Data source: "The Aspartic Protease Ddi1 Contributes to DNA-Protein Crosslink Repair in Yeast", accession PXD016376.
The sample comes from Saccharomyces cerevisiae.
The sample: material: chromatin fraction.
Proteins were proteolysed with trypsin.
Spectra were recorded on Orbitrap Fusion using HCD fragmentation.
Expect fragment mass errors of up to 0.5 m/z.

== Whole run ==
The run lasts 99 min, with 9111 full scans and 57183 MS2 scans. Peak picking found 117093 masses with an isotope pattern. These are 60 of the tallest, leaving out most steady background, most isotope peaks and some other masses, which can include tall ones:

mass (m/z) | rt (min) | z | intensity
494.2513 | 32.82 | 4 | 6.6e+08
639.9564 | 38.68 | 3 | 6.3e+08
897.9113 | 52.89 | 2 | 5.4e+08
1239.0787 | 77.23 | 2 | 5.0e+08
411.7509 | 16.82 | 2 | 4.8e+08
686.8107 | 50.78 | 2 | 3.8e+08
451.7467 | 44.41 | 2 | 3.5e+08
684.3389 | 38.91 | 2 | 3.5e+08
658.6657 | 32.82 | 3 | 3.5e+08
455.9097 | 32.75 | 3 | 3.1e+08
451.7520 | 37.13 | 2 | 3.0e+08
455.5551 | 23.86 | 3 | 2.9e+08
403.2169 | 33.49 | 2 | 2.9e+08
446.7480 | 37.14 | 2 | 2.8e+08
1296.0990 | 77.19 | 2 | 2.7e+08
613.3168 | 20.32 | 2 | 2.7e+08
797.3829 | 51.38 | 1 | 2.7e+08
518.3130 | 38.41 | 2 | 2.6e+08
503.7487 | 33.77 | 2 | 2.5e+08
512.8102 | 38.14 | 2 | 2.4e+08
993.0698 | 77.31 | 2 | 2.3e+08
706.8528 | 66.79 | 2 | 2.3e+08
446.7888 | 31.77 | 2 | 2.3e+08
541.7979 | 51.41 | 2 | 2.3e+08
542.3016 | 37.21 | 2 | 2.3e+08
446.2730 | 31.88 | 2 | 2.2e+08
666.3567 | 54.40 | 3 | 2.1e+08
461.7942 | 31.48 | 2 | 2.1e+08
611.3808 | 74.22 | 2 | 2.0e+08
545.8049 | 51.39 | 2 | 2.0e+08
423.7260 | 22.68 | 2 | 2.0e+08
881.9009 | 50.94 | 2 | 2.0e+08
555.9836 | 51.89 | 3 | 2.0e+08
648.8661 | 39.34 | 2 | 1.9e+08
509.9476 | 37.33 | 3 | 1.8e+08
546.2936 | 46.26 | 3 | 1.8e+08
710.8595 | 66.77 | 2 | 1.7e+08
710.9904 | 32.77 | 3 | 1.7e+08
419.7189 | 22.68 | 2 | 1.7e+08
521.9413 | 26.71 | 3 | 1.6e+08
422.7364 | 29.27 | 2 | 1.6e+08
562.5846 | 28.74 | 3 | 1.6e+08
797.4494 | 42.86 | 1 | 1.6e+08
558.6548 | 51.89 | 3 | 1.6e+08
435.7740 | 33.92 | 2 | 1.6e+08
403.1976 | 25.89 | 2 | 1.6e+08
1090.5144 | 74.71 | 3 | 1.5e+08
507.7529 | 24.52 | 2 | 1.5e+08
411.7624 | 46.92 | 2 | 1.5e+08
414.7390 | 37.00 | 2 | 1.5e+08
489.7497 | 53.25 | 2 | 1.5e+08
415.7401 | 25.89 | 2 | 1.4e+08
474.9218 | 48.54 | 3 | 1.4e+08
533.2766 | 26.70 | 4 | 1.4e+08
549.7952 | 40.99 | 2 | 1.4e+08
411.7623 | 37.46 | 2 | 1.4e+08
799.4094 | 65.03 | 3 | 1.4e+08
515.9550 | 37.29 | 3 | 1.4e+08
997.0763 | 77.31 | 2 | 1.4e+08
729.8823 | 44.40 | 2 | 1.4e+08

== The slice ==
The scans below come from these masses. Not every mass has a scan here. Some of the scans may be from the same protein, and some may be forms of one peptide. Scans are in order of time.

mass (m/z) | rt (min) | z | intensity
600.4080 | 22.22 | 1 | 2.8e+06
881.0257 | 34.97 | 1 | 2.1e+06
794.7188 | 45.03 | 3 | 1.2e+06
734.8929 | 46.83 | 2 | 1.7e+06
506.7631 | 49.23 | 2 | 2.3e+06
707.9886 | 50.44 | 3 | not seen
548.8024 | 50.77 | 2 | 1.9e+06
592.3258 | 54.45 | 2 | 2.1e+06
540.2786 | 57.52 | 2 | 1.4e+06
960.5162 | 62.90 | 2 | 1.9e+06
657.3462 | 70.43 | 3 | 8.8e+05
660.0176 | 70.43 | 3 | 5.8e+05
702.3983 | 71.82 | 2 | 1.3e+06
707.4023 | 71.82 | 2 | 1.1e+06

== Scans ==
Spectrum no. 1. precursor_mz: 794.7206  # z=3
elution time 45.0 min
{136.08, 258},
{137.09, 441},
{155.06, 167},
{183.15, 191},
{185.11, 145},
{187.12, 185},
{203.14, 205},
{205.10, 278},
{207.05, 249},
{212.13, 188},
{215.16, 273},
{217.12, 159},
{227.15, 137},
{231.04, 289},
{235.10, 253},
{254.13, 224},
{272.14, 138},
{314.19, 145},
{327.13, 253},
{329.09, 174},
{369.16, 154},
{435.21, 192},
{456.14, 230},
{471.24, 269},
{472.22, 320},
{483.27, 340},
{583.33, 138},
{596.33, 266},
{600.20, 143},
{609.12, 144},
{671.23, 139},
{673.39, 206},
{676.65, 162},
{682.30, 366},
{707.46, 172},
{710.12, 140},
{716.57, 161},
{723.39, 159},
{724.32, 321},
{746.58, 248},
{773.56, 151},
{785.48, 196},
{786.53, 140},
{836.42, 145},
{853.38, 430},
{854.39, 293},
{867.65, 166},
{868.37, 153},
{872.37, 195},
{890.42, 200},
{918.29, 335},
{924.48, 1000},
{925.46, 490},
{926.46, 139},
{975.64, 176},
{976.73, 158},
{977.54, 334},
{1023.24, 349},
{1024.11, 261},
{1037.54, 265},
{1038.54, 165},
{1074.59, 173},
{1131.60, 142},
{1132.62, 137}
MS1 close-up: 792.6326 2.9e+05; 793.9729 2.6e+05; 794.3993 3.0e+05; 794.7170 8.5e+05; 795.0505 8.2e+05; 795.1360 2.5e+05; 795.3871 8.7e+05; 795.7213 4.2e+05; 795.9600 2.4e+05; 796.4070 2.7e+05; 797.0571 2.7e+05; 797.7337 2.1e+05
Candidate sequences: {"EGK[+8.0142]PYYGSPNDEIAEQINDVK[+8.0142]": "99%"}
What each peak is: 136.08 (imm. Y), 137.09 (y1-H2O), 155.06 (y1), 185.11 (y3^2), 187.12 (b2), 254.13 (y2), 369.16 (y3), 483.27 (y4), 583.33 (b5), 596.33 (y5), 673.39 (b12^2), 724.32 (y6), 836.42 (y7-NH3), 853.38 (y7), 854.39 (y7+i), 872.37 (b8-H2O), 890.42 (b8), 924.48 (y8), 925.46 (y8+i), 1037.54 (y9), 1038.54 (y9+i)

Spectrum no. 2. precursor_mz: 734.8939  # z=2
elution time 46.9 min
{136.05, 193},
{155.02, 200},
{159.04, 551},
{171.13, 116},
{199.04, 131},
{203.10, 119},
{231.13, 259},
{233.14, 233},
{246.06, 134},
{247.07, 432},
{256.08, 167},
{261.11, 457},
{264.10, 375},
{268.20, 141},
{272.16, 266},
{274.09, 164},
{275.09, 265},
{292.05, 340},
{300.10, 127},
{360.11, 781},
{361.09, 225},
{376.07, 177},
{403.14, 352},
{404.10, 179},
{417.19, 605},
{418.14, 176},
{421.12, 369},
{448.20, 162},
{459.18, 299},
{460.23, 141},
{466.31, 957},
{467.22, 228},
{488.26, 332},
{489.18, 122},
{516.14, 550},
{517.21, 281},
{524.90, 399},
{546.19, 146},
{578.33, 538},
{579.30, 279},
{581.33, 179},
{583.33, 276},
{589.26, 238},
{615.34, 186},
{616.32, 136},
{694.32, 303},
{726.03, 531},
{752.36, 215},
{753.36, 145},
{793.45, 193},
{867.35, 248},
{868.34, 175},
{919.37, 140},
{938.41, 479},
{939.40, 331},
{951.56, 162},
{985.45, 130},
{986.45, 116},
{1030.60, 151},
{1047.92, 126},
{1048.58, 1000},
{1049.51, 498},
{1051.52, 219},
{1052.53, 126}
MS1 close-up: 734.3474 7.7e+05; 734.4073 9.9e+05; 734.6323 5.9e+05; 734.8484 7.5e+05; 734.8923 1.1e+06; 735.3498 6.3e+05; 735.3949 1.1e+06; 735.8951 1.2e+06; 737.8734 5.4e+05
Candidate sequences: {"QYEPGTVLDPTLK[+8.0142]": "99%"}
What each peak is: 136.05 (imm. Y), 155.02 (y1), 264.10 (a2), 268.20 (y2), 274.09 (b2-H2O), 275.09 (b2-NH3), 292.05 (b2), 403.14 (b3-H2O), 421.12 (b3), 448.20 (y4-H2O or y8^2), 466.31 (y4), 467.22 (y4+i), 524.90 (y10^2), 581.33 (y5), 589.26 (y11^2), 694.32 (y6), 726.03 (parent-H2O^2), 793.45 (y7), 951.56 (y9), 985.45 (b9-H2O), 1030.60 (y10-H2O), 1048.58 (y10), 1049.51 (y10+i)

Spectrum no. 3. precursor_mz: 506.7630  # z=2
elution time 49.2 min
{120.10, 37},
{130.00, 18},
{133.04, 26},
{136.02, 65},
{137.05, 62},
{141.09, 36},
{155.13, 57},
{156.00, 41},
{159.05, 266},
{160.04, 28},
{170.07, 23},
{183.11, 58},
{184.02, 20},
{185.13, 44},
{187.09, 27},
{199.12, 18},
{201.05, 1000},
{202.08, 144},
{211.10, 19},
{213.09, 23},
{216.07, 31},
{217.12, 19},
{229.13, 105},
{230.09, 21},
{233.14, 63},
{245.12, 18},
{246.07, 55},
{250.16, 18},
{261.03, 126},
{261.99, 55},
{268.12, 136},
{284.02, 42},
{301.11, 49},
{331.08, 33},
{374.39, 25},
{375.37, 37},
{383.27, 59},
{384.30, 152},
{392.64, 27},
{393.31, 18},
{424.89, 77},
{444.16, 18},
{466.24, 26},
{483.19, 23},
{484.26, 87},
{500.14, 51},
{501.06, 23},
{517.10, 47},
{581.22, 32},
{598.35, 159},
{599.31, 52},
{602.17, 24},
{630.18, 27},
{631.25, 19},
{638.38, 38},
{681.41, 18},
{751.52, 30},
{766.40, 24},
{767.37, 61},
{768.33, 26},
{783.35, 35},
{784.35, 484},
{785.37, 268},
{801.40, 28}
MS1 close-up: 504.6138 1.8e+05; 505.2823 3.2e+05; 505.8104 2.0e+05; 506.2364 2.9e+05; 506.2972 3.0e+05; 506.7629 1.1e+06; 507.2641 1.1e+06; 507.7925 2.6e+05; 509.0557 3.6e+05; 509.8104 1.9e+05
Candidate sequences: {"DIWNTDLK[+8.0142]": "99%"}
What each peak is: 155.13 (y1), 159.05 (imm. W), 201.05 (a2), 211.10 (b2-H2O), 229.13 (b2), 250.16 (y2-H2O), 268.12 (y2), 383.27 (y3), 466.24 (y4-H2O), 484.26 (y4), 598.35 (y5), 599.31 (y5+i), 766.40 (y6-H2O), 767.37 (y6-NH3), 768.33 (y6-NH3+i), 784.35 (y6), 785.37 (y6+i)

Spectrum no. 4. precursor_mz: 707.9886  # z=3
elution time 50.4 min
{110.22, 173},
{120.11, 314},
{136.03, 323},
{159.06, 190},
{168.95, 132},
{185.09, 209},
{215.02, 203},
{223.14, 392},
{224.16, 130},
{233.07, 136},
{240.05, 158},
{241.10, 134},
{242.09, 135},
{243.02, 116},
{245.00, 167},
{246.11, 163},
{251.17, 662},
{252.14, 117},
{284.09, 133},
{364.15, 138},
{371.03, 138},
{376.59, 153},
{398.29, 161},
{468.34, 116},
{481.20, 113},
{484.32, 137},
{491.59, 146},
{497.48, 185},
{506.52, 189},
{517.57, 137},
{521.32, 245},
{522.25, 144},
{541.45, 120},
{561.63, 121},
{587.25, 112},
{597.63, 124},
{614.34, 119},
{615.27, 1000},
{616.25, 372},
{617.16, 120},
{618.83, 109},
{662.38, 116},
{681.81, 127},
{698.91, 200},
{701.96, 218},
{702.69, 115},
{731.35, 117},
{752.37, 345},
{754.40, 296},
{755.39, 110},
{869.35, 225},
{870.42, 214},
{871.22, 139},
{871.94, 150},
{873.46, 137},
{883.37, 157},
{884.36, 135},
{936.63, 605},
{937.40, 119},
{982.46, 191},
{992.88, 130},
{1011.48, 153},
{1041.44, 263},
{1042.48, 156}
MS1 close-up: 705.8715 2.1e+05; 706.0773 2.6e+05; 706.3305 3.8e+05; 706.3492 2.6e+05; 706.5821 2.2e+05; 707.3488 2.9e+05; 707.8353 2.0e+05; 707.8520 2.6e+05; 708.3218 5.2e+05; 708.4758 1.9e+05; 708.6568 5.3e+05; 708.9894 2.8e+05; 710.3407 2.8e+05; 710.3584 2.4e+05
Candidate sequences: {"HLMNDEELEQMHPWFR[+10.0083]": "99%"}
What each peak is: 120.11 (imm. F), 159.06 (imm. W), 185.09 (y1), 223.14 (a2), 251.17 (b2), 364.15 (b3-H2O), 615.27 (y4), 616.25 (y4+i), 752.37 (y5), 754.40 (b12^2), 869.35 (b7), 883.37 (y6), 936.63 (y14^2), 982.46 (b8), 992.88 (y15^2), 1011.48 (y7)

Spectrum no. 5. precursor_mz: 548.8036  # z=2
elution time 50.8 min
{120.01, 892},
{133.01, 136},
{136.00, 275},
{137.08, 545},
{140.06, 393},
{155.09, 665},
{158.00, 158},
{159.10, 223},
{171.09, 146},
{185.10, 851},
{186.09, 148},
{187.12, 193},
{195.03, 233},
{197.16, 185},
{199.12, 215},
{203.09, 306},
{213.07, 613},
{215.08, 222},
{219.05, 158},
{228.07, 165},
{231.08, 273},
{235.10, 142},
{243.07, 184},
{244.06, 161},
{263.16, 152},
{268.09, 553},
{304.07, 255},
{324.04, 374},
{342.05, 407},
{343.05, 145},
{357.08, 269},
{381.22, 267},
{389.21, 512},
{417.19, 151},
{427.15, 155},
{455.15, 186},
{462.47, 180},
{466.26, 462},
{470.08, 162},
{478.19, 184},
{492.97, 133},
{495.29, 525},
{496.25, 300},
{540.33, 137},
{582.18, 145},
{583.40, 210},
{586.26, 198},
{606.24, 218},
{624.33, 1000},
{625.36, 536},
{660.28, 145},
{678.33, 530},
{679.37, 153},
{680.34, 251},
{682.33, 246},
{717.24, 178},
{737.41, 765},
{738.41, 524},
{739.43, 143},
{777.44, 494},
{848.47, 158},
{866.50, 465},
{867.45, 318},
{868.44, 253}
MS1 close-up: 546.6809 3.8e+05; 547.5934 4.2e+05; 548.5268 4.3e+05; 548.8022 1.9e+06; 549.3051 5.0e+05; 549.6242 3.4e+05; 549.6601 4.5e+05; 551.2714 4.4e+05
Candidate sequences: {"ETELENLLK[+8.0142]": "99%"}
What each peak is: 137.08 (y1-H2O), 155.09 (y1), 203.09 (a2), 213.07 (b2-H2O), 231.08 (b2), 268.09 (y2), 342.05 (b3-H2O), 381.22 (y3), 455.15 (b4-H2O), 495.29 (y4), 624.33 (y5), 625.36 (y5+i), 737.41 (y6), 848.47 (y7-H2O), 866.50 (y7), 867.45 (y7+i)

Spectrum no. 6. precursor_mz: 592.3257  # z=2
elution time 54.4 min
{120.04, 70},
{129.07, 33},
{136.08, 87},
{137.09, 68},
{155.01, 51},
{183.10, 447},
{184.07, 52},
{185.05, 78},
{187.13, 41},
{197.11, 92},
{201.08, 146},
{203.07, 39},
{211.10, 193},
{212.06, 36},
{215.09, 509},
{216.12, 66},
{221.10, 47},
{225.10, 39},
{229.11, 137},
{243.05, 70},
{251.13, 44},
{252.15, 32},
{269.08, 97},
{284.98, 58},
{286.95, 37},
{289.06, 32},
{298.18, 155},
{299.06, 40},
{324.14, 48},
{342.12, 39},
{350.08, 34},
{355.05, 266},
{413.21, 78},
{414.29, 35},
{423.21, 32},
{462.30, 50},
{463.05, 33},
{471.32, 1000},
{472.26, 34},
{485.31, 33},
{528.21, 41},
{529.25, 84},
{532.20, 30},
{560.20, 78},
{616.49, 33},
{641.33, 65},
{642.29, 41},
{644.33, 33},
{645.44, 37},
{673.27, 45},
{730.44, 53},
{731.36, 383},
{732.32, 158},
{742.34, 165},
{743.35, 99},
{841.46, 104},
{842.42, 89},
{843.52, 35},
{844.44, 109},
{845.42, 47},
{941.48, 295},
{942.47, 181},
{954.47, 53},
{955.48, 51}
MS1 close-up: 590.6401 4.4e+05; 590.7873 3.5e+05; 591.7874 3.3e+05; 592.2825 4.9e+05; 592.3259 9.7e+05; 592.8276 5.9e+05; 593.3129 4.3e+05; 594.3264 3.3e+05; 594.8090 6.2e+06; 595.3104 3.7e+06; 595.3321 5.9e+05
Candidate sequences: {"EIPISDFINK[+8.0142]": "99%"}
What each peak is: 120.04 (imm. F), 155.01 (y1), 215.09 (a2), 225.10 (b2-H2O), 243.05 (b2), 251.13 (y2-H2O), 269.08 (y2), 471.32 (y8^2), 529.25 (y4), 644.33 (y5), 731.36 (y6), 732.32 (y6+i), 844.44 (y7), 845.42 (y7+i), 941.48 (y8), 942.47 (y8+i)

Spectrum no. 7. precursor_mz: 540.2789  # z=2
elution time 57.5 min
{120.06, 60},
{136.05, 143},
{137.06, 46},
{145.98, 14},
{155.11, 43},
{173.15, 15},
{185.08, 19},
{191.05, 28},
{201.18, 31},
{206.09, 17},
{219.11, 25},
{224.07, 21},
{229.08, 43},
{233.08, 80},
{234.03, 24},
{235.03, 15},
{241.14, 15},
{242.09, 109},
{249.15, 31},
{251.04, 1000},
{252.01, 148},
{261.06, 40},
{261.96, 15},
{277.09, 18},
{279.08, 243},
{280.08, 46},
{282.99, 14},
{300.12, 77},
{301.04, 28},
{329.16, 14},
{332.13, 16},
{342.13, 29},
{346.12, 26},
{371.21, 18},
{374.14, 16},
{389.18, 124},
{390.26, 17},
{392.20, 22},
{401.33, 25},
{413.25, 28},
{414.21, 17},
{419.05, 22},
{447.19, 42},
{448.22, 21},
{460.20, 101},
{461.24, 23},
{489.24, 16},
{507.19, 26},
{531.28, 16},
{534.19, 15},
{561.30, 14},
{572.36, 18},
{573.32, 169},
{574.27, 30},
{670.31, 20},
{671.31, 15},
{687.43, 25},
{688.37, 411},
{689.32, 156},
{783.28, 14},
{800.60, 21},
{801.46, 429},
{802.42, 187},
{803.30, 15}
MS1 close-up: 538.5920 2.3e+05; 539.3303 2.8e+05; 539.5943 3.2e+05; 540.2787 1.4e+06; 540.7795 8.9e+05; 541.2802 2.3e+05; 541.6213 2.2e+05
Candidate sequences: {"DYIDLAFSK[+8.0142]": "99%"}
What each peak is: 120.06 (imm. F), 136.05 (imm. Y), 155.11 (y1), 224.07 (y2-H2O), 242.09 (y2), 251.04 (a2), 261.06 (b2-H2O), 279.08 (b2), 389.18 (y3), 390.26 (y3+i), 392.20 (b3), 401.33 (y7^2), 460.20 (y4), 461.24 (y4+i), 507.19 (b4), 573.32 (y5), 574.27 (y5+i), 688.37 (y6), 689.32 (y6+i), 801.46 (y7), 802.42 (y7+i)

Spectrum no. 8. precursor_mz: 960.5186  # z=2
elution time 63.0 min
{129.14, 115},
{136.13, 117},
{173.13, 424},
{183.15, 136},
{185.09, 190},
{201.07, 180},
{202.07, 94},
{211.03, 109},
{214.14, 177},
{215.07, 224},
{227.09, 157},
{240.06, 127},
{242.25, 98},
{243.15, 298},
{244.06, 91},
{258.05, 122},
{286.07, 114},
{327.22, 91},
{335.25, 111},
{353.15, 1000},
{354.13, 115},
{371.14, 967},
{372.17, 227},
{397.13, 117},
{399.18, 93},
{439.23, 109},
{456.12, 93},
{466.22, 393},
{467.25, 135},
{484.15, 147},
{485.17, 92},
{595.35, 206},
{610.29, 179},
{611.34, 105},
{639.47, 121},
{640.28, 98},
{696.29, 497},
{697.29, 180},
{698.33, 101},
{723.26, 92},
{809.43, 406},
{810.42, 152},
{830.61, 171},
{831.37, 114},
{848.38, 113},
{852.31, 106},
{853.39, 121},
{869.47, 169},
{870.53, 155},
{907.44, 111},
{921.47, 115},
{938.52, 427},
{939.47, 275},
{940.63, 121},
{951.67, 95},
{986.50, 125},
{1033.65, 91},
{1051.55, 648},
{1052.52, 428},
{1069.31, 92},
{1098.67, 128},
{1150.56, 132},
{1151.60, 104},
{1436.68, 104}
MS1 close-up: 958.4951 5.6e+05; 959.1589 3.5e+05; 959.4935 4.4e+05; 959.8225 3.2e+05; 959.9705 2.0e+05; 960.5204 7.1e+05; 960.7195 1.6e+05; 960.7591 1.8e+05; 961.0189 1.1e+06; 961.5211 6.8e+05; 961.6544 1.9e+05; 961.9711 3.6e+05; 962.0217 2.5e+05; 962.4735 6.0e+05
Candidate sequences: {"IEQIGDNVLEITELPAR[+10.0083]": "99%"}
What each peak is: 185.09 (y1), 215.07 (a2), 243.15 (b2), 335.25 (y3-H2O), 353.15 (y3), 371.14 (b3), 372.17 (b3+i), 466.22 (y4), 484.15 (b4), 595.35 (y5), 696.29 (y6), 697.29 (y6+i), 809.43 (y7), 810.42 (y7+i), 852.31 (b8-NH3), 869.47 (b8), 921.47 (y8-NH3), 938.52 (y8), 939.47 (y8+i), 951.67 (parent-H2O^2), 1051.55 (y9), 1052.52 (y9+i), 1150.56 (y10), 1151.60 (y10+i), 1436.68 (y13)

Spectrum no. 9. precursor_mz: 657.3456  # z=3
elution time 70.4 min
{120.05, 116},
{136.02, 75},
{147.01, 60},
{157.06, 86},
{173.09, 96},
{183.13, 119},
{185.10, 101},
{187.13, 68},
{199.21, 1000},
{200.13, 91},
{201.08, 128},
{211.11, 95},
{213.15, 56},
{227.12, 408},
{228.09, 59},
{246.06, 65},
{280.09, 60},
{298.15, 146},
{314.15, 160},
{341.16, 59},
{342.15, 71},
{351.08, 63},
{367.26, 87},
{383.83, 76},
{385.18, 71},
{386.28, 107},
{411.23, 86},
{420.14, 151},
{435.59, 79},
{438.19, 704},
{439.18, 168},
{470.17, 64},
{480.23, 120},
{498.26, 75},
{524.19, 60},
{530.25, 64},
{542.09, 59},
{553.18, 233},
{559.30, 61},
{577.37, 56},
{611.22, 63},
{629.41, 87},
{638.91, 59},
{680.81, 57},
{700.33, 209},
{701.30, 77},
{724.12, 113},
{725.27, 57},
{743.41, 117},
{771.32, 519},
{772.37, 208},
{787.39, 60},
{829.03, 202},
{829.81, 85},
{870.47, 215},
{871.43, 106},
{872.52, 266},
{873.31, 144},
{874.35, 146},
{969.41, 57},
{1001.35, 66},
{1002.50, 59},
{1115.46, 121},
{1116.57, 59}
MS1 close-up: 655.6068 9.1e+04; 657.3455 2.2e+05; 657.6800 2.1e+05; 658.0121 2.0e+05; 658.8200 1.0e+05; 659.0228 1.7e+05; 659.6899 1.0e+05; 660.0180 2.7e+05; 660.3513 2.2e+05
Candidate sequences: {"LISPISLMNMVAFDPHGK": "99%"}
What each peak is: 120.05 (imm. F), 147.01 (y1), 187.13 (y2-NH3), 199.21 (a2), 227.12 (b2), 314.15 (b3), 341.16 (y3), 386.28 (y7^2), 411.23 (b4), 420.14 (y4-H2O), 435.59 (y8^2), 438.19 (y4), 439.18 (y4+i), 524.19 (b5), 553.18 (y5), 611.22 (b6), 680.81 (y12^2), 700.33 (y6), 701.30 (y6+i), 724.12 (y13^2), 771.32 (y7), 772.37 (y7+i), 829.03 (y15^2), 870.47 (y8), 871.43 (y8+i), 872.52 (y16^2), 969.41 (b9), 1001.35 (y9), 1115.46 (y10), 1116.57 (y10+i)

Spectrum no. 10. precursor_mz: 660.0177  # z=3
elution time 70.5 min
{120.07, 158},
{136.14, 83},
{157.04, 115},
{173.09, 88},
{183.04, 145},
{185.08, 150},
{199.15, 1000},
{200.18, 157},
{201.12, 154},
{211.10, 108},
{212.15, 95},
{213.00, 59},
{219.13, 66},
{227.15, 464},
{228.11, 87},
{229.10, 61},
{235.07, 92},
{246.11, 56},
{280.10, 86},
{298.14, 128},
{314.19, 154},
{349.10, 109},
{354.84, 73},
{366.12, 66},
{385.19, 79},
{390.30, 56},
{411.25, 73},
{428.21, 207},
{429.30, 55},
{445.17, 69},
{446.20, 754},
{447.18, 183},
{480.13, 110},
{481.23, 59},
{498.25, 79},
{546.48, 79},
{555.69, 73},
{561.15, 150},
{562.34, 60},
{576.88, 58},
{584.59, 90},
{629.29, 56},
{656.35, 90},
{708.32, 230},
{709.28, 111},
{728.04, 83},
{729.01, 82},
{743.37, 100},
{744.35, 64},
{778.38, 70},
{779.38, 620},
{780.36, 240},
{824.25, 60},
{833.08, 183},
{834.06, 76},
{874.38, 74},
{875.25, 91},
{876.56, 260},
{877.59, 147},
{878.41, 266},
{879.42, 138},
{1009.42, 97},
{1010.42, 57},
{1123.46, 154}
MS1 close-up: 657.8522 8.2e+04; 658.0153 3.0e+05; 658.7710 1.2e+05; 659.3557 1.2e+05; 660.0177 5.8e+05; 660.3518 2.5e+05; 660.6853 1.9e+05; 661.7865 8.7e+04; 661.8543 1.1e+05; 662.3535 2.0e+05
Compared with scan 9, the neutral mass is about 8.02 Da heavier. Shared peaks include that scan's b2, b3 and b4. Shifted by that mass: scan 9's y3 to 349.10, y4 to 446.20, y5 to 561.15, y6 to 708.32, y7 to 779.38.
Candidate sequences: {"LISPISLMNMVAFDPHGK[+8.0142]": "99%"}
What each peak is: 120.07 (imm. F), 199.15 (a2), 212.15 (y2), 227.15 (b2), 314.19 (b3), 349.10 (y3), 354.84 (y6^2), 390.30 (y7^2), 411.25 (b4), 428.21 (y4-H2O or b8^2), 446.20 (y4), 447.18 (y4+i), 555.69 (y15^3), 561.15 (y5), 584.59 (y16^3), 708.32 (y6), 709.28 (y6+i), 728.04 (y13^2), 779.38 (y7), 780.36 (y7+i), 833.08 (y15^2), 876.56 (y16^2), 878.41 (y8), 879.42 (y8+i), 1009.42 (y9), 1010.42 (y9+i), 1123.46 (y10)

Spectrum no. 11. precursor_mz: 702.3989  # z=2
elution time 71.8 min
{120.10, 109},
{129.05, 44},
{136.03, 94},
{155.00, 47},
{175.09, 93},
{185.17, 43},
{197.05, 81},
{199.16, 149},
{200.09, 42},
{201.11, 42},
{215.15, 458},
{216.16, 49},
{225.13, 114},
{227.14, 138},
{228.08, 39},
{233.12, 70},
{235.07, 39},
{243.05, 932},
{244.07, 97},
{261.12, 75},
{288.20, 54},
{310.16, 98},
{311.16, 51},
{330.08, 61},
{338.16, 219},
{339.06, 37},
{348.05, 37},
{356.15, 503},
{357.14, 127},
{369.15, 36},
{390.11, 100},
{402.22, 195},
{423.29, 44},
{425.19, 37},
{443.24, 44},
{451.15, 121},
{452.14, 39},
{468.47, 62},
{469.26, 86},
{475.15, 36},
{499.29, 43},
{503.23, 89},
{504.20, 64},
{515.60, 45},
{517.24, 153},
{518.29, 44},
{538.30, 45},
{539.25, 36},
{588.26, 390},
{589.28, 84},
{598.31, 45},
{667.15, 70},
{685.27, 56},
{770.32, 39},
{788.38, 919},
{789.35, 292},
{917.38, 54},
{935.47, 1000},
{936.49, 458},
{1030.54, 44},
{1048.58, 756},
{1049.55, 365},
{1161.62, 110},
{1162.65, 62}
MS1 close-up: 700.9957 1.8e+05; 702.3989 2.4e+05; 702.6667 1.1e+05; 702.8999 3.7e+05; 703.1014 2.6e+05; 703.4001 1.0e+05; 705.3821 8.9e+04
Candidate sequences: {"ELILFSLADNIR": "99%"}
What each peak is: 120.10 (imm. F), 175.09 (y1), 215.15 (a2), 225.13 (b2-H2O), 243.05 (b2), 288.20 (y2), 338.16 (b3-H2O), 356.15 (b3), 357.14 (b3+i), 402.22 (y3), 451.15 (b4-H2O), 452.14 (b4-H2O+i), 469.26 (b4), 499.29 (y4-H2O), 517.24 (y4), 518.29 (y4+i), 588.26 (y5), 589.28 (y5+i), 598.31 (b5-H2O), 685.27 (b6-H2O), 770.32 (y7-H2O), 788.38 (y7), 789.35 (y7+i), 917.38 (y8-H2O), 935.47 (y8), 936.49 (y8+i), 1030.54 (y9-H2O), 1048.58 (y9), 1049.55 (y9+i), 1161.62 (y10), 1162.65 (y10+i)

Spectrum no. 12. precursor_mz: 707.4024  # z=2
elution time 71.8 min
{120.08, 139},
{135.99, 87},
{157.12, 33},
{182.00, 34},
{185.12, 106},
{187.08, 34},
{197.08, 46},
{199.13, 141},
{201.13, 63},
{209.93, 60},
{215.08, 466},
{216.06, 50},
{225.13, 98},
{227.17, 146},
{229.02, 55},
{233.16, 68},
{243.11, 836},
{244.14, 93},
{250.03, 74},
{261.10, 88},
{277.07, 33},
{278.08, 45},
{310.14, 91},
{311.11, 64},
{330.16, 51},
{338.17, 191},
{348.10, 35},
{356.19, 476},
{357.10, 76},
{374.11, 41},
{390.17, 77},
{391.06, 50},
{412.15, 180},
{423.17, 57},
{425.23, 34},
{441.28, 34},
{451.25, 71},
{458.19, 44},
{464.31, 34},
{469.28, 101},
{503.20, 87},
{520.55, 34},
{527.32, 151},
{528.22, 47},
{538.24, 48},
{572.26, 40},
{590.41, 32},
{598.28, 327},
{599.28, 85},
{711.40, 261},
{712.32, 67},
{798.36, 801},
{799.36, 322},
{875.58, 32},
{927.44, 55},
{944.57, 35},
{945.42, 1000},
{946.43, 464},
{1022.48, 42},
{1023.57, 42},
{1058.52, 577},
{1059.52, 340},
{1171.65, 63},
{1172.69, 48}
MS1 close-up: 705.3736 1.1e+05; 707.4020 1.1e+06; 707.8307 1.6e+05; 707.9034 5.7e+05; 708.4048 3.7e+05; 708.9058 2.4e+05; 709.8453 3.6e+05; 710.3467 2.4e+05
Compared with scan 11, this peptide measures about 10.01 Da heavier. Recurring here: scan 11's b2, b3 and b4. Shifted by that mass: that scan's y1 to 185.12, y3 to 412.15, y4 to 527.32, y5 to 598.28, y7 to 798.36.
Candidate sequences: {"ELILFSLADNIR[+10.0083]": "99%"}
What each peak is: 120.08 (imm. F), 185.12 (y1), 215.08 (a2), 225.13 (b2-H2O), 243.11 (b2), 338.17 (b3-H2O), 356.19 (b3), 357.10 (b3+i), 412.15 (y3), 441.28 (a4), 451.25 (b4-H2O), 469.28 (b4), 527.32 (y4), 528.22 (y4+i), 598.28 (y5), 599.28 (y5+i), 711.40 (y6), 712.32 (y6+i), 798.36 (y7), 799.36 (y7+i), 927.44 (y8-H2O), 945.42 (y8), 946.43 (y8+i), 1058.52 (y9), 1059.52 (y9+i), 1171.65 (y10), 1172.69 (y10+i)

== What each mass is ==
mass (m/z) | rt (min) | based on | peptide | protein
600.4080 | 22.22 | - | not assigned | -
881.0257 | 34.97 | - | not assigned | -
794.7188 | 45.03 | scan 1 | EGK[+8.0142]PYYGSPNDEIAEQINDVK[+8.0142] | TOP2
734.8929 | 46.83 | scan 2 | QYEPGTVLDPTLK[+8.0142] | TOP2
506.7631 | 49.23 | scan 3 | DIWNTDLK[+8.0142] | TOP2
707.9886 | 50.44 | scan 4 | HLMNDEELEQMHPWFR[+10.0083] | TOP2
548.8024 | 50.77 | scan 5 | ETELENLLK[+8.0142] | TOP2
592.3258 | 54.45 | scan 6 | EIPISDFINK[+8.0142] | TOP2
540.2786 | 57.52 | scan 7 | DYIDLAFSK[+8.0142] | TOP2
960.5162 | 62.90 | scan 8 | IEQIGDNVLEITELPAR[+10.0083] | TOP2
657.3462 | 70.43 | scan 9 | LISPISLMNMVAFDPHGK | TOP2
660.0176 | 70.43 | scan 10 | LISPISLMNMVAFDPHGK[+8.0142] | TOP2
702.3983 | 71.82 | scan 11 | ELILFSLADNIR | TOP2
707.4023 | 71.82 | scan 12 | ELILFSLADNIR[+10.0083] | TOP2

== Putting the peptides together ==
- Scans 1, 2, 3, 4, 5, 6, 7, 8, 9, 10, 11 and 12: 10 peptides of DNA topoisomerase 2 (TOP2, P06786). These scans cover residues 636-644, 656-690, 855-870, 890-906, 966-983, 1063-1083, 1140-1148 and 1153-1160 of its 1428 residues.